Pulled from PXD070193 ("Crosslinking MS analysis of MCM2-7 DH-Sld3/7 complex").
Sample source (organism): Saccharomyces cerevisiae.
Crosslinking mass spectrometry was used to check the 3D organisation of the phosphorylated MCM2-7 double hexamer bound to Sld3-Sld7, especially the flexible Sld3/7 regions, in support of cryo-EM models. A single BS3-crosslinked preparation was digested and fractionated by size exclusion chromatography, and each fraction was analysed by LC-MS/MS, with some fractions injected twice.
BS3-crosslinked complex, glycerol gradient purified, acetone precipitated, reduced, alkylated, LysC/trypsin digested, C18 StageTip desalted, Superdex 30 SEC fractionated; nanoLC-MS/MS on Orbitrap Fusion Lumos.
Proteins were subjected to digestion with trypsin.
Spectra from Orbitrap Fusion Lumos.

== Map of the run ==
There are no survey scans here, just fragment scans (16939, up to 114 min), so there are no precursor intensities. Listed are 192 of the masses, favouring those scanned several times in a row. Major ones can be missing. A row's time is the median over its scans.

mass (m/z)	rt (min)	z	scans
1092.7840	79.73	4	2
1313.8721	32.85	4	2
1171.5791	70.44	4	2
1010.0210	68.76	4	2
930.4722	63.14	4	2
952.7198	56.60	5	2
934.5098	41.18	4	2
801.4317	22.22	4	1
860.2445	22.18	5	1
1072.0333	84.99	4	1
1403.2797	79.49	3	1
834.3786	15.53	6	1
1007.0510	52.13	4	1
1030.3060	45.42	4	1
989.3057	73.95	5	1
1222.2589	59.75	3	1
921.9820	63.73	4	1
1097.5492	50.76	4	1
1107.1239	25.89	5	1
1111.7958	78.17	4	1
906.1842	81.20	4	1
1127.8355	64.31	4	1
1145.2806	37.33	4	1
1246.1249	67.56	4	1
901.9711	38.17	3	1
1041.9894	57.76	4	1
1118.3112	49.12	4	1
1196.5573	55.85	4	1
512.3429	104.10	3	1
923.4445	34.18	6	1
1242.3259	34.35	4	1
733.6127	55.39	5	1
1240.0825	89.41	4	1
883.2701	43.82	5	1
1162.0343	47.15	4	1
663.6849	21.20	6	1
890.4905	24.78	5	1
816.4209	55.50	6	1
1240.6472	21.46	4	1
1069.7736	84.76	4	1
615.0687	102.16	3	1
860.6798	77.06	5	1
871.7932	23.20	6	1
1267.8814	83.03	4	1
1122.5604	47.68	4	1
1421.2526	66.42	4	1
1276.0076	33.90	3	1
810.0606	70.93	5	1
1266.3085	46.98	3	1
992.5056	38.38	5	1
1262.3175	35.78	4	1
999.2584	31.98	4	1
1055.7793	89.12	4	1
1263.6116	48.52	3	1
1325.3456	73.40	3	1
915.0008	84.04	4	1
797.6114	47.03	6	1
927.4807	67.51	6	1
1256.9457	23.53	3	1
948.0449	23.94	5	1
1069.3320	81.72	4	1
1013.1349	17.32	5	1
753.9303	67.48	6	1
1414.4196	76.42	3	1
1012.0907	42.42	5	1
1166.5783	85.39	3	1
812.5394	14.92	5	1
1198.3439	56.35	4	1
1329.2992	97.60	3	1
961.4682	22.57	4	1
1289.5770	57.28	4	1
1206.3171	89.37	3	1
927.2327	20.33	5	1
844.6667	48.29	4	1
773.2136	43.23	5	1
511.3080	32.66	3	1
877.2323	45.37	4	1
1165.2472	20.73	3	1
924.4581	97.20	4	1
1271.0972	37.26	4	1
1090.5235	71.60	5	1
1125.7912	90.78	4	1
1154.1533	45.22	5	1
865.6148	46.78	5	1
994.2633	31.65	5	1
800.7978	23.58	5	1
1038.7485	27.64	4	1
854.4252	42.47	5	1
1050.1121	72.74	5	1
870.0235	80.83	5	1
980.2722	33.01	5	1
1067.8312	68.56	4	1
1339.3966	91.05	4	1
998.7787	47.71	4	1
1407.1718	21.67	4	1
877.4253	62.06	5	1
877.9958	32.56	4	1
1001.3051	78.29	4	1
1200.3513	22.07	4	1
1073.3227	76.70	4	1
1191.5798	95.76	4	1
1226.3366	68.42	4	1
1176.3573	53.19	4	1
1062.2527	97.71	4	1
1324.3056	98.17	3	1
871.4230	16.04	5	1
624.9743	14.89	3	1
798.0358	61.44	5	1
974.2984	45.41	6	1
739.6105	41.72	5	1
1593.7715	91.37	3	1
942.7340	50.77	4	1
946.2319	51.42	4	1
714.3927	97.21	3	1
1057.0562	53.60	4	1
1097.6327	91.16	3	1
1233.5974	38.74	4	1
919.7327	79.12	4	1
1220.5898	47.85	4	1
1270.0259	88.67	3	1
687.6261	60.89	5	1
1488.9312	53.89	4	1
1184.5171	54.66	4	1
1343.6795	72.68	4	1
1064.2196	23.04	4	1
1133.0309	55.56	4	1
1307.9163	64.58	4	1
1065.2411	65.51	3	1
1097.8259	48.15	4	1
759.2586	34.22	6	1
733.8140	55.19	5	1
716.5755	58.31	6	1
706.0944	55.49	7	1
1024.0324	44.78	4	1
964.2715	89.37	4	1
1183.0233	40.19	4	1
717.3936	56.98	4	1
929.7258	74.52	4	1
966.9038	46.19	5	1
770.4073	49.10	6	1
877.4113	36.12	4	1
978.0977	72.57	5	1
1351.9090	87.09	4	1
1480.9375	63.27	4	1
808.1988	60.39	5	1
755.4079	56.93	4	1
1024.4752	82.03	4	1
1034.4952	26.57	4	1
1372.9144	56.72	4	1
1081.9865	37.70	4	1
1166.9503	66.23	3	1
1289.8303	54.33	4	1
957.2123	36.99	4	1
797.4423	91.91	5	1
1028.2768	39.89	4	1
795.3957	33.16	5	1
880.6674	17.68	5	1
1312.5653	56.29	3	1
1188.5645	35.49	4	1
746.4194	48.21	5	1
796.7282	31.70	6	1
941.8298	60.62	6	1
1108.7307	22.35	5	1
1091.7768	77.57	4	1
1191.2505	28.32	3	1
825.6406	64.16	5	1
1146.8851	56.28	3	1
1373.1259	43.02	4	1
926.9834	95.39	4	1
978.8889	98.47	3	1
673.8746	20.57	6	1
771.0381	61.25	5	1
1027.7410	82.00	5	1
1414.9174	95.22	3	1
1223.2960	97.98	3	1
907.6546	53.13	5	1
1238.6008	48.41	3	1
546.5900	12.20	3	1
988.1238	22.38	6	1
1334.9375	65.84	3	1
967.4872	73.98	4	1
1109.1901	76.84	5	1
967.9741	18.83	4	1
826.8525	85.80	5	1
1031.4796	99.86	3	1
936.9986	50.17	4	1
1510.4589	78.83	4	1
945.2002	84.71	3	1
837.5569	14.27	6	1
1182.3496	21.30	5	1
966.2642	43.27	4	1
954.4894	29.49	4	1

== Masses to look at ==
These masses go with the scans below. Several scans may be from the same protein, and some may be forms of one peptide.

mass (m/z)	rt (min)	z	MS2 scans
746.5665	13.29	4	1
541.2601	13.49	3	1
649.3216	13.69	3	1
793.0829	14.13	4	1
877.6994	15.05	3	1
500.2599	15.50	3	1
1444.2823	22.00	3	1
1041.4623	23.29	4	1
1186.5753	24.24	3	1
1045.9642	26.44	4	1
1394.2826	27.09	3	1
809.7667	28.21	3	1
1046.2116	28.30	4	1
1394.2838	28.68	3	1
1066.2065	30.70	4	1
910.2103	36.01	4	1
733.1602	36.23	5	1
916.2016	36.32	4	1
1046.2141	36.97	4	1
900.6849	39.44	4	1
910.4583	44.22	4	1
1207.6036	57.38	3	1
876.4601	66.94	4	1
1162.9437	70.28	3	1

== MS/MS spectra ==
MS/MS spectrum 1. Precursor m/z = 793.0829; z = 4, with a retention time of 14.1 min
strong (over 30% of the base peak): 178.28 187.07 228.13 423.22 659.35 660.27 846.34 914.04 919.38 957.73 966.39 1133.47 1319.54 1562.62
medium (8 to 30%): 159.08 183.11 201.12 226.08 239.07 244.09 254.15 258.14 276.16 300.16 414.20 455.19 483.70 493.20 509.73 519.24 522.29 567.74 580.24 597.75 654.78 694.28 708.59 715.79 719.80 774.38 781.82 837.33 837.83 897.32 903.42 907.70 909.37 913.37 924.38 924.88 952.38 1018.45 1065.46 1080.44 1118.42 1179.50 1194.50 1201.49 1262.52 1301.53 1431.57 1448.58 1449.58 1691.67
Peaks accounted for: 276.16: y2 +EK, 423.22: y3 +F, 522.29: y4 +V, 659.35: y5 +H, 774.38: y6 +D, 903.42: y7 +E, 1018.45: y8 +D, 509.73: y8(2+), 1133.47: y9 +D, 1262.52: y10 +E, 1319.54: y11 +G, 660.27: y11(2+), 1448.58: y12 +E, 1562.62: y13 +N, 781.82: y13(2+), 1691.67: y14 +E, 846.34: y14(2+), 924.38: y16(2+) +GV, 919.38: y25(3+), 187.07: b2 +AD, 300.16: b3 +I, 414.20: b4 +N, 1194.50: b11, 597.75: b11(2+), 258.14: y2-H2O, 1301.53: y11-H2O, 715.79: y12-H2O(2+), 837.33: y14-H2O(2+), 837.83: y14-NH3(2+), 1080.44: y20-NH3(2+), 159.08: a2, 226.08: internal EN-H2O, 228.13: internal IN, 244.09: internal EN, 493.20: internal PEEH, 580.24: internal PEEHS, 694.28: internal PEEHSN, 924.88: y16(2+) M+1, 1449.58: y12 M+1
Sequence: ADINPEEHSNSGAGVENEGEDDEDHVFEK - 99%

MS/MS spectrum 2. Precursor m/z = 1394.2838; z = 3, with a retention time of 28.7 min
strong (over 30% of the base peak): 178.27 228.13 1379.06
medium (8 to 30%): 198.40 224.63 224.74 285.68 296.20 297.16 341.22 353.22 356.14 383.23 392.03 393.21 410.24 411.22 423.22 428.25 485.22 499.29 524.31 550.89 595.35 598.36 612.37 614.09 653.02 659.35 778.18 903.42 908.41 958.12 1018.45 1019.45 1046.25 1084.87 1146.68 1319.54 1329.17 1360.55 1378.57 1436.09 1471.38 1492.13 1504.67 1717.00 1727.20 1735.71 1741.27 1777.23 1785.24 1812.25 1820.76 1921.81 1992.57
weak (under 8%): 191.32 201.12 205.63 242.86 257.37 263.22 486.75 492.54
Against scan 1, this peptide measures about 1011.53 Da heavier. Recurring here: that scan's y3, y5, y7, y8 and y11.
Peaks accounted for: 423.22: y3 +FEK, 659.35: y5 +HV, 903.42: y7 +ED, 1018.45: y8 +D, 1319.54: y11 +GED, 1378.57: y25(2+), 1492.13: y27(2+) +IN, 1735.71: y32(2+), 1785.24: y33(2+) +V, 1820.76: y34(2+) +A, 228.13: b2 +LN, 341.22: b3 +L, 428.25: b4 +S, 612.37: b6 +LA, 1727.20: y32-NH3(2+), 1812.25: y34-NH3(2+), 410.24: b4-H2O, 411.22: b4-NH3, 524.31: b5-NH3, 595.35: b6-NH3, 356.14: internal PEE, 1379.06: y25(2+) M+1
Sequence: LNLSLAVGEDADINPEEHSNSGAGVENEGEDDEDHVFEK - 90%

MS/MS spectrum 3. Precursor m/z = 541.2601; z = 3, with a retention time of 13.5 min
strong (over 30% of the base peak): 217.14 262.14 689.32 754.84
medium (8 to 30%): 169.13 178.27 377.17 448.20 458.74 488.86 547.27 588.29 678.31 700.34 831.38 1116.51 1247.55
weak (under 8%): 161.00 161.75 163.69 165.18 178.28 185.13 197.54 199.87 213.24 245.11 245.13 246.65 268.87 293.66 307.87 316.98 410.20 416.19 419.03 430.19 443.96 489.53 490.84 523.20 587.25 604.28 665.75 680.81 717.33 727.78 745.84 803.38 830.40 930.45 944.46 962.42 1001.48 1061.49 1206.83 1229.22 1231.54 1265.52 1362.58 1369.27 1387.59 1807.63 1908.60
Peaks accounted for: 262.14: y2 +DK, 377.17: y3 +D, 448.20: y4 +A, 547.27: y5 +V, 678.31: y6 +M, 588.29: y10(2+), 689.32: y12(2+) +SD, 754.84: y13(2+) +M, 245.13: b2 +IM, 717.33: b6, 831.38: b7 +N, 416.19: b7(2+), 944.46: b8 +L, 245.11: y2-NH3, 430.19: y4-H2O, 745.84: y13-H2O(2+), 217.14: a2, 803.38: a7
Sequence: IMSDRNNLMVADDK - 99%

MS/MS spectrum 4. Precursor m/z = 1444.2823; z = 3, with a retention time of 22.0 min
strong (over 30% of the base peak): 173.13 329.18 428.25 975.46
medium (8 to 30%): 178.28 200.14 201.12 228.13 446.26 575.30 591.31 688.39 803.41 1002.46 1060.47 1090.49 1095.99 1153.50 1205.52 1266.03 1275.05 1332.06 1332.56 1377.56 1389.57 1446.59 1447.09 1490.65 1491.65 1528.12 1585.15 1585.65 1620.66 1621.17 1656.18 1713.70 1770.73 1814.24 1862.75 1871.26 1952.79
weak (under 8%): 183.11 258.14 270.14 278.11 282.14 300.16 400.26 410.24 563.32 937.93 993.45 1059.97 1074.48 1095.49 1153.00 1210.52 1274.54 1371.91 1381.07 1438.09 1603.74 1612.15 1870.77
Peaks accounted for: 446.26: y3 +K(ac)EK, 575.30: y4 +E, 688.39: y5 +L, 803.41: y6 +D, 975.46: y8 +GD, 1090.49: y9 +D, 1205.52: y10 +D, 1377.56: y12 +GD, 1490.65: y13 +L, 1603.74: y14 +L, 937.93: y16(2+) +RD, 1002.46: y17(2+) +E, 1059.97: y18(2+) +D, 1095.49: y19(2+) +A, 1153.00: y20(2+) +D, 1210.52: y21(2+) +D, 1274.54: y22(2+) +Q, 1332.06: y23(2+) +D, 1389.57: y24(2+) +D, 1446.59: y25(2+) +N, 1528.12: y26(2+) +Y, 1585.15: y27(2+) +N, 1620.66: y28(2+) +A, 1656.18: y29(2+) +A, 1870.77: y33(2+), 201.12: b2 +SI, 329.18: b3 +Q, 428.25: b4 +V, 591.31: b5 +Y, 1621.17: b29(2+), 258.14: y2-H2O, 993.45: y17-H2O(2+), 1266.03: y22-NH3(2+), 1381.07: y24-NH3(2+), 1438.09: y25-NH3(2+), 183.11: b2-H2O, 410.24: b4-H2O, 1074.48: b10-NH3, 173.13: a2, 400.26: a4, 563.32: a5, 200.14: internal QV-CO, 228.13: internal QV, 278.11: internal YN, 282.14: internal EK(ac)-H2O, 300.16: internal EK(ac), 1060.47: y18(2+) M+1, 1095.99: y19(2+) M+1, 1153.50: y20(2+) M+1, 1275.05: y22(2+) M+1, 1332.56: y23(2+) M+1, 1447.09: y25(2+) M+1, 1491.65: y13 M+1, 1585.65: y27(2+) M+1, 1871.26: y33(2+) M+1
Sequence: SIQVYNSNNAANYNDDQDDADERDLLGDDDGDDLEK(ac)EK - 60% or SIQVYNSNNAANYNDDQDDADERDLLGDDDGDDLEKEK(ac) - 15%

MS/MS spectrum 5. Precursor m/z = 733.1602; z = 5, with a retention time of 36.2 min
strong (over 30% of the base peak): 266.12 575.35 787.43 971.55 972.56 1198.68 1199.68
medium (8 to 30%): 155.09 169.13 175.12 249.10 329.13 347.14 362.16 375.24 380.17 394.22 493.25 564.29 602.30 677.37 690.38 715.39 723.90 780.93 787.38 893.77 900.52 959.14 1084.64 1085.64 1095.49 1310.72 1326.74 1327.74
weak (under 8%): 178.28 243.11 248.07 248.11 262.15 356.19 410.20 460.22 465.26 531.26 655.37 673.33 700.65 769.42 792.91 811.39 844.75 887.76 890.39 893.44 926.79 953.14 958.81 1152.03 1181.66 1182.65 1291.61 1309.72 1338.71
Peaks accounted for: 175.12: y1 +R, 262.15: y2 +S, 375.24: y3 +L, 575.35: y5 +SL, 690.38: y6 +D, 787.43: y7 +P, 394.22: y7(2+), 900.52: y8 +L, 971.55: y9 +A, 1084.64: y10 +I, 1198.68: y11 +N, 1326.74: y12 +Q, 780.93: y14(2+) +PH, 844.75: y22(3+), 893.77: y23(3+) +F, 926.79: y24(3+) +V, 959.14: y25(3+) +P, 248.07: b2 +C(cam)S, 347.14: b3 +V, 460.22: b4 +I, 531.26: b5 +A, 602.30: b6 +A, 673.33: b7 +A, 787.38: b8 +N, 769.42: y7-H2O, 1181.66: y11-NH3, 1309.72: y12-NH3, 329.13: b3-H2O, 243.11: internal QN, 266.12: internal HQ, 356.19: internal QNI, 380.17: internal HQN, 493.25: internal HQNI, 972.56: y9 M+1, 1085.64: y10 M+1, 1182.65: y11-NH3 M+1, 1310.72: y12-NH3 M+1
Sequence: C(cam)SVIAAANPVFGQYDVNRDPHQNIALPDSLLSR + an aluminium ion in place of three protons (+23.958 Da) (site open) - 90%

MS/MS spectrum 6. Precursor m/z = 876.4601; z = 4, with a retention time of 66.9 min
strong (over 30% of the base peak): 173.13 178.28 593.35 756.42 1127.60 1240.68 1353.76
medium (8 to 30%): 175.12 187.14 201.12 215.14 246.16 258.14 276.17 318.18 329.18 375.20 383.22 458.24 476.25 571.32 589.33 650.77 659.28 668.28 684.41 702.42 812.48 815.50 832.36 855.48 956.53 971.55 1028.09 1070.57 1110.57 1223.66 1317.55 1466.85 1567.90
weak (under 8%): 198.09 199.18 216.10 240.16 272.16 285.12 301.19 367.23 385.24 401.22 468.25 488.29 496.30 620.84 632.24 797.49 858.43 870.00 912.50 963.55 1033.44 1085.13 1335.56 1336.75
Peaks accounted for: 175.12: y1 +R, 246.16: y2 +A, 383.22: y3 +H, 496.30: y4 +L, 593.35: y5 +P, 756.42: y6 +Y, 855.48: y7 +V, 956.53: y8 +T, 1070.57: y9 +N, 1127.60: y10 +G, 1240.68: y11 +L, 620.84: y11(2+), 1353.76: y12 +I, 1466.85: y13 +L, 1567.90: y14 +T, 971.55: y17(2+) +GFK(ac), 1028.09: y18(2+) +I, 201.12: b2 +SL, 258.14: b3 +G, 329.18: b4 +A, 832.36: b9, 1033.44: b11 +SN, 1335.56: b14 +SNT, 1110.57: y10-NH3, 1223.66: y11-NH3, 1336.75: y12-NH3, 1317.55: b14-H2O, 173.13: a2, 301.19: a4, 187.14: internal TL-CO, 198.09: internal QS-H2O, 215.14: internal TL, 216.10: internal QS, 272.16: internal K(ac)T, 318.18: internal FK(ac), 367.23: internal K(ac)TL-H2O, 375.20: internal GFK(ac), 385.24: internal K(ac)TL, 476.25: internal GFK(ac)T, 488.29: internal IGFK(ac)
Sequence: SLGAGGM(ox)NQSNSNTLIGFK(ac)TLILGNTVYPLHAR - 90%

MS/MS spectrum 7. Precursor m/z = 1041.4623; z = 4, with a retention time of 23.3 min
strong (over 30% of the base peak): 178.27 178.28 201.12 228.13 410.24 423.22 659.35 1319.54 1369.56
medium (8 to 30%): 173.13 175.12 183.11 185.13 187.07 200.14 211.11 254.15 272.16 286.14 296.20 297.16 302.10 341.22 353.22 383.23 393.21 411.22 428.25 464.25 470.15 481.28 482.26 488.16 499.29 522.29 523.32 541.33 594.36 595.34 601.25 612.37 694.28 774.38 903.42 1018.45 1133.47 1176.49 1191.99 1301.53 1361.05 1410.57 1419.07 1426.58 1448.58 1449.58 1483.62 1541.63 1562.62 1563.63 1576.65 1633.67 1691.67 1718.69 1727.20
Peaks accounted for: 423.22: y3 +FEK, 522.29: y4 +V, 659.35: y5 +H, 774.38: y6 +D, 903.42: y7 +E, 1018.45: y8 +D, 1133.47: y9 +D, 1319.54: y11 +GE, 1448.58: y12 +E, 1562.62: y13 +N, 1691.67: y14 +E, 1191.99: y22(2+), 1369.56: y25(2+) +PEE, 1426.58: y26(2+) +N, 1633.67: y30(2+), 228.13: b2 +LN, 341.22: b3 +L, 428.25: b4 +S, 541.33: b5 +L, 612.37: b6 +A, 1301.53: y11-H2O, 1361.05: y25-NH3(2+), 211.11: b2-NH3, 410.24: b4-H2O, 411.22: b4-NH3, 523.32: b5-H2O, 594.36: b6-H2O, 595.34: b6-NH3, 200.14: a2, 173.13: internal LS-CO, 183.11: internal LS-H2O, 185.13: internal LA, 187.07: internal GE, 201.12: internal LS, 254.15: internal SLA-H2O, 272.16: internal SLA, 286.14: internal VGE, 302.10: internal GED, 694.28: internal PEEHSN, 1449.58: y12 M+1, 1563.63: y13 M+1
Sequence: LNLSLAVGEDADINPEEHSNS(-h2o)GAGVENEGEDDEDHVFEK - 40% or LNLSLAVGEDADINPEEHS(-h2o)NSGAGVENEGEDDEDHVFEK - 35%

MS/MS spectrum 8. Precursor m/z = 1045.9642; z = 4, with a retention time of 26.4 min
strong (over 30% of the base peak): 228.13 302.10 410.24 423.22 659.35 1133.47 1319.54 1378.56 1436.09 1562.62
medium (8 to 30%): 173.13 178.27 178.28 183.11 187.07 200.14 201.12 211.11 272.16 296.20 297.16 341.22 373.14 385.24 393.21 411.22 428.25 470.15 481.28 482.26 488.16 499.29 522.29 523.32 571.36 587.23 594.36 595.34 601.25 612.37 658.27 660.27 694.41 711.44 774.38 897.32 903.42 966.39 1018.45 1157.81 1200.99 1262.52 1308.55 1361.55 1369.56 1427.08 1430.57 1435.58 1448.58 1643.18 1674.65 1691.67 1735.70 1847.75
The same neutral mass as scan 2, in a different charge state, but 2 min earlier. Shared peaks include that scan's b6, y3, y5, y7, y8, y11, y25(2+) and y32(2+).
Peaks accounted for: 423.22: y3 +FEK, 522.29: y4 +V, 659.35: y5 +H, 774.38: y6 +D, 903.42: y7 +E, 1018.45: y8 +D, 1133.47: y9 +D, 1262.52: y10 +E, 1319.54: y11 +G, 660.27: y11(2+), 1448.58: y12 +E, 1562.62: y13 +N, 1691.67: y14 +E, 1847.75: y16 +GV, 1200.99: y22(2+), 1378.56: y25(2+) +PEE, 1435.58: y26(2+) +N, 1735.70: y32(2+), 228.13: b2 +LN, 341.22: b3 +L, 428.25: b4 +S, 612.37: b6 +LA, 711.44: b7 +V, 1430.57: y12-H2O, 1674.65: y14-NH3, 1369.56: y25-H2O(2+), 1427.08: y26-NH3(2+), 211.11: b2-NH3, 410.24: b4-H2O, 411.22: b4-NH3, 523.32: b5-H2O, 594.36: b6-H2O, 595.34: b6-NH3, 694.41: b7-NH3, 200.14: a2, 173.13: internal LS-CO, 183.11: internal LS-H2O, 187.07: internal GE, 201.12: internal LS, 272.16: internal SLA, 302.10: internal GED, 373.14: internal ENE, 385.24: internal LSLA, 1436.09: y26(2+) M+1
Sequence: LNLSLAVGEDADINPEEHSNSGAGVENEGEDDEDHVFEK - 98%

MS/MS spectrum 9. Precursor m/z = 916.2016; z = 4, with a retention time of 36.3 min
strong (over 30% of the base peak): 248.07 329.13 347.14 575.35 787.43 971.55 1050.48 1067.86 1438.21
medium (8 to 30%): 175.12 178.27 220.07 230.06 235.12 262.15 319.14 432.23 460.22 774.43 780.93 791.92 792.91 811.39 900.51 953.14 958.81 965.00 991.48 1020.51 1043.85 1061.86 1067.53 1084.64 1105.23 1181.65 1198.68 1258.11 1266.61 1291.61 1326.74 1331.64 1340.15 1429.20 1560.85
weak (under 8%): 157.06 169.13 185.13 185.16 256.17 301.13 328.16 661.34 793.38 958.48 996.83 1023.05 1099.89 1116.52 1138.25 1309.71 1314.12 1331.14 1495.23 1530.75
Same neutral mass as scan 5, in a different charge state and at about the same time. A modification may sit on another residue here, which would move the fragments between the two sites. The peaks in common include that scan's y5, y7, y8, y9, y10, y11, y12 and y14(2+).
Peaks accounted for: 175.12: y1 +R, 262.15: y2 +S, 575.35: y5 +SLL, 787.43: y7 +PD, 900.51: y8 +L, 971.55: y9 +A, 1084.64: y10 +I, 1198.68: y11 +N, 1326.74: y12 +Q, 1560.85: y14 +PH, 780.93: y14(2+), 1266.61: y22(2+), 1340.15: y23(2+) +F, 1495.23: y26(2+) +NPV, 1530.75: y27(2+) +A, 248.07: b2 +C(cam)S, 347.14: b3 +V, 460.22: b4 +I, 1181.65: y11-NH3, 1309.71: y12-NH3, 1258.11: y22-NH3(2+), 1331.14: y23-H2O(2+), 1331.64: y23-NH3(2+), 230.06: b2-H2O, 329.13: b3-H2O, 220.07: a2, 319.14: a3, 432.23: a4, 185.13: internal IA, 235.12: internal PH, 256.17: internal IAA, 328.16: internal AAAN, 661.34: internal PHQNIA
Sequence: C(cam)SVIAAANPVFGQYDVNRDPHQNIALPDSLLSR with an aluminium ion in place of three protons (+23.958 Da) (unlocalised) - 90%

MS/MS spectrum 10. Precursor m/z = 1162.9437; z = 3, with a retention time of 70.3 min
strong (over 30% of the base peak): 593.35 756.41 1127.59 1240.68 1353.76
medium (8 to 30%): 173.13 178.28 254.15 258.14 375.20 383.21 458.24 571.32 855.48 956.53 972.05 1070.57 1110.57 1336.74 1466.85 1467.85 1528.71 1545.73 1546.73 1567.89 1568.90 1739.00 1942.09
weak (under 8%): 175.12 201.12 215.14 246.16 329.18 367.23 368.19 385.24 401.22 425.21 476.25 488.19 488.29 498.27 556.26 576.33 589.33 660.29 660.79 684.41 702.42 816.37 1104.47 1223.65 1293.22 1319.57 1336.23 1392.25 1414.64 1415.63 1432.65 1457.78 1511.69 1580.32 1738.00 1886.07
Against scan 6, the neutral mass is about 16.00 Da lighter. The peaks in common include that scan's y7, y8, y9, y10, y11, y12, y13 and y14. Moved by the same mass: that scan's b9 to 816.37, b14 to 1319.57.
Peaks accounted for: 175.12: y1 +R, 246.16: y2 +A, 383.21: y3 +H, 593.35: y5 +PL, 756.41: y6 +Y, 855.48: y7 +V, 956.53: y8 +T, 1070.57: y9 +N, 1127.59: y10 +G, 1240.68: y11 +L, 1353.76: y12 +I, 1466.85: y13 +L, 1567.89: y14 +T, 1738.00: y15 +K(ac), 1942.09: y17 +GF, 1336.23: y24(2+), 201.12: b2 +SL, 258.14: b3 +G, 329.18: b4 +A, 816.37: b9, 1104.47: b12 +SNS, 1319.57: b14 +NT, 1432.65: b15 +L, 1545.73: b16 +I, 576.33: y5-NH3, 1110.57: y10-NH3, 1223.65: y11-NH3, 1336.74: y12-NH3, 368.19: b5-H2O, 425.21: b6-H2O, 556.26: b7-H2O, 1414.64: b15-H2O, 1415.63: b15-NH3, 1528.71: b16-NH3, 173.13: a2, 215.14: internal TL, 367.23: internal K(ac)TL-H2O, 375.20: internal GFK(ac), 385.24: internal K(ac)TL, 476.25: internal GFK(ac)T, 488.29: internal IGFK(ac), 1467.85: y13 M+1, 1546.73: b16 M+1, 1568.90: y14 M+1, 1739.00: y15 M+1
Sequence: SLGAGGMNQSNSNTLIGFK(ac)TLILGNTVYPLHAR - 90%

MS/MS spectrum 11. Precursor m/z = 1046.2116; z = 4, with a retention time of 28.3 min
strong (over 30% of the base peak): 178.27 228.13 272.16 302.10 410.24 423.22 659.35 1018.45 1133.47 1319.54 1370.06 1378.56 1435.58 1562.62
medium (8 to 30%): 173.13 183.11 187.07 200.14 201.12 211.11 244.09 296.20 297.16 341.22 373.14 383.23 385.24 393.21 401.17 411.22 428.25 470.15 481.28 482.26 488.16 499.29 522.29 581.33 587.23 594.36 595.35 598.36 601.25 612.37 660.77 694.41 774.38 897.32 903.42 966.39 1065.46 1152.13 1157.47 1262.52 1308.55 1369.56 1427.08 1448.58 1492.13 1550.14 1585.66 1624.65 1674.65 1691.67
Peaks accounted for: 423.22: y3 +FEK, 522.29: y4 +V, 659.35: y5 +H, 774.38: y6 +D, 903.42: y7 +E, 1018.45: y8 +D, 1133.47: y9 +D, 1262.52: y10 +E, 1319.54: y11 +G, 1448.58: y12 +E, 1562.62: y13 +N, 1691.67: y14 +E, 1378.56: y25(2+), 1435.58: y26(2+) +N, 1492.13: y27(2+) +I, 1157.47: y32(3+), 228.13: b2 +LN, 341.22: b3 +L, 428.25: b4 +S, 612.37: b6 +LA, 1674.65: y14-NH3, 1369.56: y25-H2O(2+), 1370.06: y25-NH3(2+), 1427.08: y26-NH3(2+), 211.11: b2-NH3, 410.24: b4-H2O, 411.22: b4-NH3, 594.36: b6-H2O, 595.35: b6-NH3, 694.41: b7-NH3, 200.14: a2, 173.13: internal LS-CO, 183.11: internal LS-H2O, 187.07: internal GE, 201.12: internal LS, 244.09: internal EN, 272.16: internal SLA, 302.10: internal GED, 373.14: internal ENE, 385.24: internal LSLA, 401.17: internal VGED
Sequence: LNLSLAVGEDADINPEEHSNSGAGVENEGEDDEDHVFEK at M+1 - 60% or LNLSLAVGEDADIN(deam)PEEHSNSGAGVENEGEDDEDHVFEK - 15%

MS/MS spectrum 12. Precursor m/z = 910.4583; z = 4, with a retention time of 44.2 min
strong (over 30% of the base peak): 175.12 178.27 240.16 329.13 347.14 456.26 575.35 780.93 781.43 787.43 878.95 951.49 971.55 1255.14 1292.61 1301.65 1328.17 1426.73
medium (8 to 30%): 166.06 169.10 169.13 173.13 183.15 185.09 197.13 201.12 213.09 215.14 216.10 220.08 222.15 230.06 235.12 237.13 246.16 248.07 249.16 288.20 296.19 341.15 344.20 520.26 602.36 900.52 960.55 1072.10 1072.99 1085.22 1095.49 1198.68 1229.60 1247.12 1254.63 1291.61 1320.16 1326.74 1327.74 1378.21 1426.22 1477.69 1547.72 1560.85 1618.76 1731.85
Peaks accounted for: 175.12: y1 +R, 575.35: y5, 787.43: y7 +PD, 900.52: y8 +L, 971.55: y9 +A, 1198.68: y11 +NI, 1326.74: y12 +Q, 1560.85: y14 +PH, 780.93: y14(2+), 1254.63: y22(2+), 1328.17: y23(2+) +F, 248.07: b2 +C(cam)S, 347.14: b3 +V, 230.06: b2-H2O, 329.13: b3-H2O, 220.08: a2, 344.20: internal PVF, 781.43: y14(2+) M+1, 1255.14: y22(2+) M+1, 1327.74: y12 M+1
Sequence: C(cam)SVIAAANPVFGQYDVNRDPHQNIALPDSLLSR at M+1 - 60% or C(cam)SVIAAAN(deam)PVFGQYDVNRDPHQNIALPDSLLSR - 20%

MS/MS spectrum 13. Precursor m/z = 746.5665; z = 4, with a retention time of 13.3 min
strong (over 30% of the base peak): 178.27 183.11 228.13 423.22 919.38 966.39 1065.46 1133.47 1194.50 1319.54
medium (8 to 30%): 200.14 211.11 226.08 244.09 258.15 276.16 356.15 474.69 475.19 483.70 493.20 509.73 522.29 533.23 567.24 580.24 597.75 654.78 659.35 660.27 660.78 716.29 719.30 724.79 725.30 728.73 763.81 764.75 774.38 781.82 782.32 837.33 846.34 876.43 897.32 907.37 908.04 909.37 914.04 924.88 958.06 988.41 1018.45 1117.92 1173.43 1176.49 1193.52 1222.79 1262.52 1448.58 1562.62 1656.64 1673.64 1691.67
Compared with scan 1, the neutral mass is about 186.07 Da lighter. Shared peaks include scan 1's y11, y11(2+), y12, y13, y13(2+), y14, y14(2+) and y25(3+). Moved by the same mass: scan 1's b4 to 228.13 (b2 here).
Peaks accounted for: 276.16: y2 +EK, 423.22: y3 +F, 522.29: y4 +V, 659.35: y5 +H, 774.38: y6 +D, 1018.45: y8 +DE, 509.73: y8(2+), 1133.47: y9 +D, 567.24: y9(2+), 1262.52: y10 +E, 1319.54: y11 +G, 660.27: y11(2+), 1448.58: y12 +E, 724.79: y12(2+), 1562.62: y13 +N, 781.82: y13(2+), 1691.67: y14 +E, 846.34: y14(2+), 988.41: y18(2+), 919.38: y25(3+), 228.13: b2 +IN, 1065.46: b10, 533.23: b10(2+), 1193.52: b12 +AG, 258.15: y2-H2O, 1673.64: y14-H2O, 837.33: y14-H2O(2+), 211.11: b2-NH3, 1176.49: b12-NH3, 200.14: a2, 226.08: internal EN-H2O, 244.09: internal EN, 356.15: internal PEE, 493.20: internal PEEH, 580.24: internal PEEHS, 660.78: y11(2+) M+1, 725.30: y12(2+) M+1, 782.32: y13(2+) M+1
Sequence: INPEEHSNSGAGVENEGEDDEDHVFEK - 99%

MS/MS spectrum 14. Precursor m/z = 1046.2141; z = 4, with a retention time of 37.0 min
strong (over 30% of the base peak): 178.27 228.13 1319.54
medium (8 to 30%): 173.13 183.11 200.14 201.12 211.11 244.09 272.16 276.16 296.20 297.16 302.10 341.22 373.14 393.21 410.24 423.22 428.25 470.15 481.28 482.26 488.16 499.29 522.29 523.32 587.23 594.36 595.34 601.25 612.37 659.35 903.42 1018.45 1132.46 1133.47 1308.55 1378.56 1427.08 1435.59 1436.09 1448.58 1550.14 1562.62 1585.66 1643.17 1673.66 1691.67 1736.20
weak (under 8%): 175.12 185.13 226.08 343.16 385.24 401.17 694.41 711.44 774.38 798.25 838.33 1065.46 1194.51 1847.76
Peaks accounted for: 276.16: y2 +EK, 423.22: y3 +F, 522.29: y4 +V, 659.35: y5 +H, 774.38: y6 +D, 903.42: y7 +E, 1018.45: y8 +D, 1133.47: y9 +D, 1319.54: y11 +GE, 1448.58: y12 +E, 1562.62: y13 +N, 1691.67: y14 +E, 1847.76: y16 +GV, 1132.46: y21(2+), 1378.56: y25(2+), 1435.59: y26(2+) +N, 228.13: b2 +LN, 341.22: b3 +L, 428.25: b4 +S, 612.37: b6 +LA, 711.44: b7 +V, 1673.66: y14-H2O, 1427.08: y26-NH3(2+), 211.11: b2-NH3, 410.24: b4-H2O, 523.32: b5-H2O, 594.36: b6-H2O, 595.34: b6-NH3, 694.41: b7-NH3, 200.14: a2, 173.13: internal LS-CO, 183.11: internal LS-H2O, 185.13: internal LA, 201.12: internal LS, 226.08: internal EN-H2O, 244.09: internal EN, 272.16: internal SLA, 302.10: internal GED, 343.16: internal DIN, 373.14: internal ENE, 385.24: internal LSLA, 401.17: internal VGED, 1436.09: y26(2+) M+1
Sequence: LNLSLAVGEDADINPEEHSNSGAGVENEGEDDEDHVFEK at M+1 - 45% or LNLSLAVGEDADIN(deam)PEEHSNSGAGVENEGEDDEDHVFEK - 40%

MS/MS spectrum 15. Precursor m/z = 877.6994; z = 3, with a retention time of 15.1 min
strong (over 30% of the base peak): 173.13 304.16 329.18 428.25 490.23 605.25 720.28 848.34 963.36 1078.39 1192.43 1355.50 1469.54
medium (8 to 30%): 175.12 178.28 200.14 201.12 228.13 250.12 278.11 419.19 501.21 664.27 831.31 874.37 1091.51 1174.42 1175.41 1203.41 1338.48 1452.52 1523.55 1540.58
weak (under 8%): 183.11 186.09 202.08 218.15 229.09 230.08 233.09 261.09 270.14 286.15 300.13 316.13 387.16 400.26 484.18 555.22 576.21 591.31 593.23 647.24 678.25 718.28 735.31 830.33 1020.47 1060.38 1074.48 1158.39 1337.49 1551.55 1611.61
Peaks accounted for: 175.12: y1 +R, 304.16: y2 +E, 419.19: y3 +D, 490.23: y4 +A, 605.25: y5 +D, 720.28: y6 +D, 848.34: y7 +Q, 963.36: y8 +D, 1078.39: y9 +D, 1192.43: y10 +N, 1355.50: y11 +Y, 678.25: y11(2+), 1469.54: y12 +N, 1540.58: y13 +A, 1611.61: y14 +A, 201.12: b2 +SI, 329.18: b3 +Q, 428.25: b4 +V, 591.31: b5 +Y, 1020.47: b9, 1091.51: b10 +A, 286.15: y2-H2O, 830.33: y7-H2O, 831.31: y7-NH3, 1060.38: y9-H2O, 1174.42: y10-H2O, 1175.41: y10-NH3, 1337.49: y11-H2O, 1338.48: y11-NH3, 1452.52: y12-NH3, 1523.55: y13-NH3, 183.11: b2-H2O, 1074.48: b10-NH3, 173.13: a2, 400.26: a4, 186.09: internal NA, 200.14: internal QV-CO, 202.08: internal NS, 228.13: internal QV, 229.09: internal NN, 230.08: internal ND, 250.12: internal YN-CO, 278.11: internal YN, 300.13: internal NNA, 316.13: internal NSN, 387.16: internal SNNA
Sequence: SIQVYNSNNAANYNDDQDDADER - 99%

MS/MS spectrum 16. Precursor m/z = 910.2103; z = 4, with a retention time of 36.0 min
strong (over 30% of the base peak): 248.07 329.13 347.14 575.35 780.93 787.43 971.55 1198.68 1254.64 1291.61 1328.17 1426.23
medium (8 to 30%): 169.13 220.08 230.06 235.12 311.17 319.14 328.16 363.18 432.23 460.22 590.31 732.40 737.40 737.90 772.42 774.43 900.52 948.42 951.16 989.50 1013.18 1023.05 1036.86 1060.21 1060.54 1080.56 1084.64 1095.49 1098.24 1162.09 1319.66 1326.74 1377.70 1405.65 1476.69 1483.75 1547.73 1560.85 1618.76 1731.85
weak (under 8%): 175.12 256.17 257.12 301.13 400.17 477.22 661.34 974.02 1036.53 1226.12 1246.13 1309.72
Relative to scan 5, this peptide measures about 23.95 Da lighter. Recurring here: scan 5's y5, y7, y8, y9, y10, y11, y12 and y14(2+). Shifted by that mass, divided by the ion's charge: that scan's y25(3+) to 951.16.
Peaks accounted for: 175.12: y1 +R, 575.35: y5, 787.43: y7 +PD, 900.52: y8 +L, 971.55: y9 +A, 1084.64: y10 +I, 1198.68: y11 +N, 1326.74: y12 +Q, 732.40: y13(2+) +H, 1560.85: y14 +P, 780.93: y14(2+), 1023.05: y18(2+), 1080.56: y19(2+) +D, 1162.09: y20(2+) +Y, 1226.12: y21(2+) +Q, 1254.64: y22(2+) +G, 1328.17: y23(2+) +F, 1377.70: y24(2+) +V, 1426.23: y25(2+) +P, 951.16: y25(3+), 1036.53: y28(3+) +AAN, 1060.21: y29(3+) +A, 248.07: b2 +C(cam)S, 347.14: b3 +V, 460.22: b4 +I, 1309.72: y12-NH3, 772.42: y14-NH3(2+), 1246.13: y22-NH3(2+), 1319.66: y23-NH3(2+), 230.06: b2-H2O, 329.13: b3-H2O, 220.08: a2, 319.14: a3, 432.23: a4, 235.12: internal PH, 256.17: internal IAA, 257.12: internal AAN, 311.17: internal NPV, 328.16: internal AAAN, 363.18: internal PHQ, 477.22: internal PHQN, 590.31: internal PHQNI, 661.34: internal PHQNIA, 1036.86: y28(3+) M+1, 1060.54: y29(3+) M+1
Sequence: C(cam)SVIAAANPVFGQYDVNRDPHQNIALPDSLLSR - 99%

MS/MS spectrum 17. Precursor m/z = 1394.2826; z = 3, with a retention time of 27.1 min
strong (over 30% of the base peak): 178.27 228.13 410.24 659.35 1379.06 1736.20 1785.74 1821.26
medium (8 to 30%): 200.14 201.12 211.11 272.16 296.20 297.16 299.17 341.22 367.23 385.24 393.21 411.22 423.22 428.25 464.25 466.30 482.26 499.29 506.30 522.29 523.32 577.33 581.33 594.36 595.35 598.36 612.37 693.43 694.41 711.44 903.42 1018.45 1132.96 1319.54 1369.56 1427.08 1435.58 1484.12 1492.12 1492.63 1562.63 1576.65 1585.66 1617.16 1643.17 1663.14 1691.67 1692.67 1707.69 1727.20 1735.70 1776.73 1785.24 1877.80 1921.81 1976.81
The same neutral mass as scan 8, in a different charge state. Recurring here: scan 8's y5, y7, y8, y11, y13, y14, y26(2+) and y32(2+).
Peaks accounted for: 423.22: y3 +FEK, 522.29: y4 +V, 659.35: y5 +H, 903.42: y7 +ED, 1018.45: y8 +D, 1319.54: y11 +GED, 1562.63: y13 +NE, 1691.67: y14 +E, 1435.58: y26(2+), 1492.12: y27(2+) +I, 1735.70: y32(2+), 1785.24: y33(2+) +V, 228.13: b2 +LN, 341.22: b3 +L, 428.25: b4 +S, 612.37: b6 +LA, 711.44: b7 +V, 1369.56: y25-H2O(2+), 1427.08: y26-NH3(2+), 1576.65: y29-NH3(2+), 1727.20: y32-NH3(2+), 1776.73: y33-NH3(2+), 211.11: b2-NH3, 410.24: b4-H2O, 411.22: b4-NH3, 523.32: b5-H2O, 594.36: b6-H2O, 595.35: b6-NH3, 693.43: b7-H2O, 694.41: b7-NH3, 200.14: a2, 201.12: internal LS, 272.16: internal SLA, 385.24: internal LSLA, 1492.63: y27(2+) M+1, 1692.67: y14 M+1
Sequence: LNLSLAVGEDADINPEEHSNSGAGVENEGEDDEDHVFEK - 90%

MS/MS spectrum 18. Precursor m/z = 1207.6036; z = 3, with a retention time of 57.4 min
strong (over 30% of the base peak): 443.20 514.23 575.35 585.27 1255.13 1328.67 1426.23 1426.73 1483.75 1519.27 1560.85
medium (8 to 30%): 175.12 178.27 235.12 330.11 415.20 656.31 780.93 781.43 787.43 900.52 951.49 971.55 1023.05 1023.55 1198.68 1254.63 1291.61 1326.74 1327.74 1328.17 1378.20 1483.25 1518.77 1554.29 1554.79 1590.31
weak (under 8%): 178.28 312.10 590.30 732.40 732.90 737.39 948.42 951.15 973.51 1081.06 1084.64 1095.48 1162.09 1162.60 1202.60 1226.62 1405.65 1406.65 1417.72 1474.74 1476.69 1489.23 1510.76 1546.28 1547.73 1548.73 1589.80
Compared with scan 16, the neutral mass is about 17.02 Da lighter. The peaks in common include that scan's y13(2+), y14, y14(2+), y18(2+), y20(2+), y22(2+), y23(2+) and y25(2+). Moved by the same mass: that scan's b3 to 330.11, b4 to 443.20.
Peaks accounted for: 175.12: y1 +R, 575.35: y5, 787.43: y7 +PD, 900.52: y8 +L, 971.55: y9 +A, 1084.64: y10 +I, 1198.68: y11 +N, 1326.74: y12 +Q, 732.40: y13(2+) +H, 1560.85: y14 +P, 780.93: y14(2+), 973.51: y17(2+) +NRD, 1023.05: y18(2+) +V, 1162.09: y20(2+) +YD, 1254.63: y22(2+) +GQ, 1328.17: y23(2+) +F, 1426.23: y25(2+) +PV, 1483.25: y26(2+) +N, 1518.77: y27(2+) +A, 1554.29: y28(2+) +A, 1589.80: y29(2+) +A, 330.11: b3 +C(pyrocam)SV, 443.20: b4 +I, 514.23: b5 +A, 585.27: b6 +A, 656.31: b7 +A, 1417.72: y25-NH3(2+), 1474.74: y26-NH3(2+), 312.10: b3-H2O, 415.20: a4, 235.12: internal PH, 590.30: internal PHQNI, 732.90: y13(2+) M+1, 781.43: y14(2+) M+1, 1023.55: y18(2+) M+1, 1162.60: y20(2+) M+1, 1255.13: y22(2+) M+1, 1327.74: y12 M+1, 1328.67: y23(2+) M+1, 1426.73: y25(2+) M+1, 1483.75: y26(2+) M+1, 1519.27: y27(2+) M+1, 1554.79: y28(2+) M+1, 1590.31: y29(2+) M+1
Sequence: C(pyrocam)SVIAAANPVFGQYDVNRDPHQNIALPDSLLSR - 70%

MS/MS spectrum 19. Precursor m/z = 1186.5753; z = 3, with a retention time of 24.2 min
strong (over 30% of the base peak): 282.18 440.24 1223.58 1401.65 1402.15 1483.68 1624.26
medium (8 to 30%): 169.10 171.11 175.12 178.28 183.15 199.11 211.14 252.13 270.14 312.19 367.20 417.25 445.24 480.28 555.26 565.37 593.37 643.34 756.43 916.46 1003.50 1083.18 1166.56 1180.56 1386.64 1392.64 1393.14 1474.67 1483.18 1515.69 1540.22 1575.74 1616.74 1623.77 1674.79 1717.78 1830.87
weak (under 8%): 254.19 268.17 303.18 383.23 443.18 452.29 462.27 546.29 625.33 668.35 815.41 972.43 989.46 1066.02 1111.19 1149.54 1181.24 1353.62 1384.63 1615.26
Peaks accounted for: 175.12: y1 +R, 303.18: y2 +Q, 440.24: y3 +H, 555.26: y4 +D, 668.35: y5 +I, 815.41: y6 +F, 916.46: y7 +T, 1003.50: y8 +S, 1166.56: y9 +Y, 1223.58: y10 +G, 1386.64: y11 +Y, 1515.69: y12 +E, 1616.74: y13 +T, 1717.78: y14 +T, 1830.87: y15 +L, 1180.56: y20(2+), 1401.65: y24(2+), 1483.18: y25(2+) +Y, 1623.77: y28(2+) +PAI, 211.14: b2 +IP, 312.19: b3 +T, 480.28: b5 +PA, 593.37: b6 +I, 756.43: b7 +Y, 1392.64: y24-H2O(2+), 1393.14: y24-NH3(2+), 1474.67: y25-NH3(2+), 1615.26: y28-NH3(2+), 462.27: b5-H2O, 183.15: a2, 452.29: a5, 565.37: a6, 169.10: internal PA, 171.11: internal PT-CO, 199.11: internal PT, 252.13: internal TPA-H2O, 270.14: internal TPA, 282.18: internal PAI, 367.20: internal PTPA, 383.23: internal TPAI, 443.18: internal PTED, 445.24: internal PAIY, 643.34: internal PTPAIY, 1402.15: y24(2+) M+1, 1483.68: y25(2+) M+1
Sequence: IPTPAIYPTEDTEGNKLTTEYGYSTFIDHQR - 99%

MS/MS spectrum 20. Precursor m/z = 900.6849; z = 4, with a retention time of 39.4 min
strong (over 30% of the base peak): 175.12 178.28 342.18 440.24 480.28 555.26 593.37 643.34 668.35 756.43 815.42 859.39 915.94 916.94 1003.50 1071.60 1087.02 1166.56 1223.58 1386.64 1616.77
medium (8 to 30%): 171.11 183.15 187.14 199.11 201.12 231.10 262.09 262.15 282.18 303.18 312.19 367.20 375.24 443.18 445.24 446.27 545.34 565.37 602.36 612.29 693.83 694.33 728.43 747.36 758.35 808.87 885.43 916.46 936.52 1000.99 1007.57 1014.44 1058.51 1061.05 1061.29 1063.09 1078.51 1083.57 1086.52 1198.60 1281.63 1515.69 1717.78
Relative to scan 19, the neutral mass is about 42.01 Da heavier. Shared peaks include scan 19's y6, y7, y8, y9, y10, y11, y12 and y14.
Peaks accounted for: 175.12: y1 +R, 303.18: y2 +Q, 440.24: y3 +H, 555.26: y4 +D, 668.35: y5 +I, 815.42: y6 +F, 916.46: y7 +T, 1003.50: y8 +S, 1166.56: y9 +Y, 1223.58: y10 +G, 612.29: y10(2+), 1386.64: y11 +Y, 693.83: y11(2+), 1515.69: y12 +E, 758.35: y12(2+), 808.87: y13(2+) +T, 1717.78: y14 +T, 859.39: y14(2+), 915.94: y15(2+) +L, 1000.99: y16(2+) +K(ac), 1086.52: y18(2+) +GN, 312.19: b3 +IPT, 480.28: b5 +PA, 593.37: b6 +I, 756.43: b7 +Y, 1083.57: b10 +PTE, 1198.60: b11 +D, 885.43: b16(2+), 936.52: b9-H2O, 1281.63: b12-H2O, 183.15: a2, 565.37: a6, 728.43: a7, 171.11: internal PT-CO, 199.11: internal PT, 231.10: internal TE, 282.18: internal PAI, 342.18: internal GNK(ac), 367.20: internal PTPA, 443.18: internal PTED, 445.24: internal PAIY, 643.34: internal PTPAIY, 694.33: y11(2+) M+1, 1087.02: y18(2+) M+1
Sequence: IPTPAIYPTEDTEGNK(ac)LTTEYGYSTFIDHQR - 90%

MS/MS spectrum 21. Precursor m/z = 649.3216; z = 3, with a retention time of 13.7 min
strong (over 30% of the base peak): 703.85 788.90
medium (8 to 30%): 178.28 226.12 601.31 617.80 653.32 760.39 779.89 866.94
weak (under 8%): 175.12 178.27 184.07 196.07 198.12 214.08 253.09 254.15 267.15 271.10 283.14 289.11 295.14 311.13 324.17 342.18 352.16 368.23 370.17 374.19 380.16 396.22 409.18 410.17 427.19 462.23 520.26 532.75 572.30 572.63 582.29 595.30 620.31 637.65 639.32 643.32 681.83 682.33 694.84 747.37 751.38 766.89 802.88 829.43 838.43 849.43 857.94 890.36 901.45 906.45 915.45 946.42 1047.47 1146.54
Peaks accounted for: 175.12: y1 +R, 462.23: y4 +TGE, 747.37: y6 +RE, 374.19: y6(2+), 532.75: y9(2+) +TTD, 582.29: y10(2+) +V, 617.80: y11(2+) +A, 653.32: y12(2+) +A, 703.85: y13(2+) +T, 760.39: y14(2+) +L, 788.90: y15(2+) +G, 838.43: y16(2+) +V, 866.94: y17(2+) +G, 901.45: y18(2+) +S(-h2o), 601.31: y18(3+), 214.08: b3 +GSS(-h2o), 271.10: b4 +G, 370.17: b5 +V, 427.19: b6 +G, 946.42: y8-NH3, 1047.47: y9-NH3, 1146.54: y10-NH3, 694.84: y13-H2O(2+), 751.38: y14-H2O(2+), 779.89: y15-H2O(2+), 829.43: y16-H2O(2+), 857.94: y17-H2O(2+), 196.07: b3-H2O, 253.09: b4-H2O, 352.16: b5-H2O, 409.18: b6-H2O, 342.18: a5, 643.32: prec-H2O(3+), 226.12: internal S(-h2o)GV, 283.14: internal S(-h2o)GVG
Sequence: GSS(-h2o)GVGLTAAVTTDRETGER - 85%

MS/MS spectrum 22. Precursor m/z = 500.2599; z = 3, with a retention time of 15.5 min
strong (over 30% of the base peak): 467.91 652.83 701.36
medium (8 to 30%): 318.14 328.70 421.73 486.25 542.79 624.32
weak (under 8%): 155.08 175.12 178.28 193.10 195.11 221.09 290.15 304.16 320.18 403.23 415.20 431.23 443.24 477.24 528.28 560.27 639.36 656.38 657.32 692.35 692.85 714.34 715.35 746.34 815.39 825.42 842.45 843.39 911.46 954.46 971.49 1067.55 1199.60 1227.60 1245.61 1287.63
Peaks accounted for: 175.12: y1 +R, 304.16: y2 +E, 656.38: y5 +PVR, 328.70: y5(2+), 842.45: y7 +GE, 421.73: y7(2+), 971.49: y8 +E, 486.25: y8(2+), 542.79: y9(2+) +L, 624.32: y10(2+) +Y, 652.83: y11(2+) +G, 701.36: y12(2+) +P, 467.91: y12(3+), 195.11: b2 +PP, 415.20: b4 +GY, 528.28: b5 +L, 657.32: b6 +E, 714.34: b7 +G, 843.39: b8 +E, 443.24: y3-NH3, 639.36: y5-NH3, 320.18: y5-NH3(2+), 825.42: y7-NH3, 954.46: y8-NH3, 477.24: y8-H2O(2+), 1067.55: y9-NH3, 1287.63: y11-NH3, 692.35: y12-H2O(2+), 692.85: y12-NH3(2+), 815.39: a8, 155.08: internal PG, 193.10: internal GY-CO, 221.09: internal GY, 318.14: internal PGY, 431.23: internal PGYL, 560.27: internal PGYLE
Sequence: PPGYLEGEPVRER - 99%

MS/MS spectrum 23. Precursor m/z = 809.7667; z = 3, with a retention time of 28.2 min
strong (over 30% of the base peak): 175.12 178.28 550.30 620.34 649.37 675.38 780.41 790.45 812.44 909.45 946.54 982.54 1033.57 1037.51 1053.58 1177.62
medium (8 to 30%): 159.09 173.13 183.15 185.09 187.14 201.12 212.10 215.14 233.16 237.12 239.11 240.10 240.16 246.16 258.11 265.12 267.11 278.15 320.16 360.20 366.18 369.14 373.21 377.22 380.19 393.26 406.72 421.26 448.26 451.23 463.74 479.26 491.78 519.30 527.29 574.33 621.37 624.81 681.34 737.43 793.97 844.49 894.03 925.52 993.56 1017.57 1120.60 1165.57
Peaks accounted for: 175.12: y1 +R, 246.16: y2 +A, 360.20: y3 +N, 574.33: y5 +TL, 675.38: y6 +T, 812.44: y7 +H, 406.72: y7(2+), 925.52: y8 +I, 982.54: y9 +G, 491.78: y9(2+), 1053.58: y10 +A, 527.29: y10(2+), 201.12: a2
Sequence: EVM(ox)EQQTVTIAKAGIHTTLNAR - 90%

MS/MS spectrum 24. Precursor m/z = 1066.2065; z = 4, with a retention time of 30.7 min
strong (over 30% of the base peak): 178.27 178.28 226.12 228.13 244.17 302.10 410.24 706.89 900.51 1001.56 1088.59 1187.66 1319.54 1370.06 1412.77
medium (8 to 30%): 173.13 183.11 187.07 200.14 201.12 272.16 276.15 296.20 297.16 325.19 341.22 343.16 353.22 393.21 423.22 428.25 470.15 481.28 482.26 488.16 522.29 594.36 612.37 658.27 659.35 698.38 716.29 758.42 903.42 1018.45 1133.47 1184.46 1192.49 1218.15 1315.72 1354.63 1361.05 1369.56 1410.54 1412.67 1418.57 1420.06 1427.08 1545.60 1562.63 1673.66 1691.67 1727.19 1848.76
Peaks accounted for: 276.15: y2 +EK, 423.22: y3 +F, 522.29: y4 +V, 659.35: y5 +H, 903.42: y7 +ED, 1018.45: y8 +D, 1133.47: y9 +D, 1319.54: y11 +GE, 1562.63: y13 +NE, 1691.67: y14 +E, 228.13: b2 +LN, 341.22: b3 +L, 428.25: b4 +S, 612.37: b6 +LA, 1545.60: y13-NH3, 1673.66: y14-H2O, 1369.56: y25-H3PO4(2+), 410.24: b4-H2O, 594.36: b6-H2O, 200.14: a2, 272.16: internal SLA, 302.10: internal GED, 325.19: internal INP, 343.16: internal DIN, 1370.06: y25-H3PO4(2+) M+1
Sequence: LNLSLAVGEDADINPEEHS(ph)NSGAGVENEGEDDEDHVFEK at M+1 - 35% or LNLSLAVGEDADINPEEHSNS(ph)GAGVENEGEDDEDHVFEK at M+1 - 35% or LNLSLAVGEDADINPEEHS(ph)N(deam)SGAGVENEGEDDEDHVFEK - 10% or LNLSLAVGEDADIN(deam)PEEHS(ph)NSGAGVENEGEDDEDHVFEK - 5%

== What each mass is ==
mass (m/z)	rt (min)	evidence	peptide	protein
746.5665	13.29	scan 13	INPEEHSNSGAGVENEGEDDEDHVFEK	MCM3
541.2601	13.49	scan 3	IMSDRNNLMVADDK	MCM3
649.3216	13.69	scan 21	GSS(-h2o)GVGLTAAVTTDRETGER	MCM3
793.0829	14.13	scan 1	ADINPEEHSNSGAGVENEGEDDEDHVFEK	MCM3
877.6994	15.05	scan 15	SIQVYNSNNAANYNDDQDDADER	MCM3
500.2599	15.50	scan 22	PPGYLEGEPVRER	MCM3
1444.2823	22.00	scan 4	SIQVYNSNNAANYNDDQDDADERDLLGDDDGDDLEK(ac)EK (uncertain)	MCM3, if the peptide is right
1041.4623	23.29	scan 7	LNLSLAVGEDADINPEEHSNS(-h2o)GAGVENEGEDDEDHVFEK (only a guess)	MCM3, if the peptide is right
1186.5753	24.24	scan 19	IPTPAIYPTEDTEGNKLTTEYGYSTFIDHQR	MCM3
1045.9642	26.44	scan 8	LNLSLAVGEDADINPEEHSNSGAGVENEGEDDEDHVFEK	MCM3
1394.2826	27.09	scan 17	LNLSLAVGEDADINPEEHSNSGAGVENEGEDDEDHVFEK	MCM3
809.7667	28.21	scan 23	EVM(ox)EQQTVTIAKAGIHTTLNAR	MCM3
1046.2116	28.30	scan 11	LNLSLAVGEDADINPEEHSNSGAGVENEGEDDEDHVFEK at M+1 (uncertain)	MCM3, if the peptide is right
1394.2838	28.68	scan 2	LNLSLAVGEDADINPEEHSNSGAGVENEGEDDEDHVFEK	MCM3
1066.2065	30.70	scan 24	LNLSLAVGEDADINPEEHS(ph)NSGAGVENEGEDDEDHVFEK at M+1 (modification uncertain)	MCM3
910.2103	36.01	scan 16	C(cam)SVIAAANPVFGQYDVNRDPHQNIALPDSLLSR	MCM3
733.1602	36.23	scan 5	C(cam)SVIAAANPVFGQYDVNRDPHQNIALPDSLLSR plus an aluminium ion in place of three protons (+23.958 Da), site not determined	MCM3
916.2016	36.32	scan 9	C(cam)SVIAAANPVFGQYDVNRDPHQNIALPDSLLSR, carrying an aluminium ion in place of three protons (+23.958 Da) at an undetermined site	MCM3
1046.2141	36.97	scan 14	LNLSLAVGEDADINPEEHSNSGAGVENEGEDDEDHVFEK at M+1 (uncertain)	MCM3
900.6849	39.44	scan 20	IPTPAIYPTEDTEGNK(ac)LTTEYGYSTFIDHQR	MCM3
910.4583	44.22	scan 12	C(cam)SVIAAANPVFGQYDVNRDPHQNIALPDSLLSR at M+1 (uncertain)	MCM3, if the peptide is right
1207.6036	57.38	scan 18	C(pyrocam)SVIAAANPVFGQYDVNRDPHQNIALPDSLLSR (uncertain)	MCM3, if the peptide is right
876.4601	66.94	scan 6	SLGAGGM(ox)NQSNSNTLIGFK(ac)TLILGNTVYPLHAR	MCM3
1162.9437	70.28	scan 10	SLGAGGMNQSNSNTLIGFK(ac)TLILGNTVYPLHAR	MCM3

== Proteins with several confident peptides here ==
- Scans 1, 2, 3, 5, 6, 8, 9, 10, 13, 14, 15, 16, 17, 19, 20, 21, 22, 23 and 24: 11 peptides of DNA replication licensing factor MCM3 (MCM3, P24279). These scans cover residues 44-66, 225-255, 300-332, 436-455, 488-542, 573-624 and 954-967 of its 971 residues. Scans 4, 7, 11, 12 and 18 may belong here too.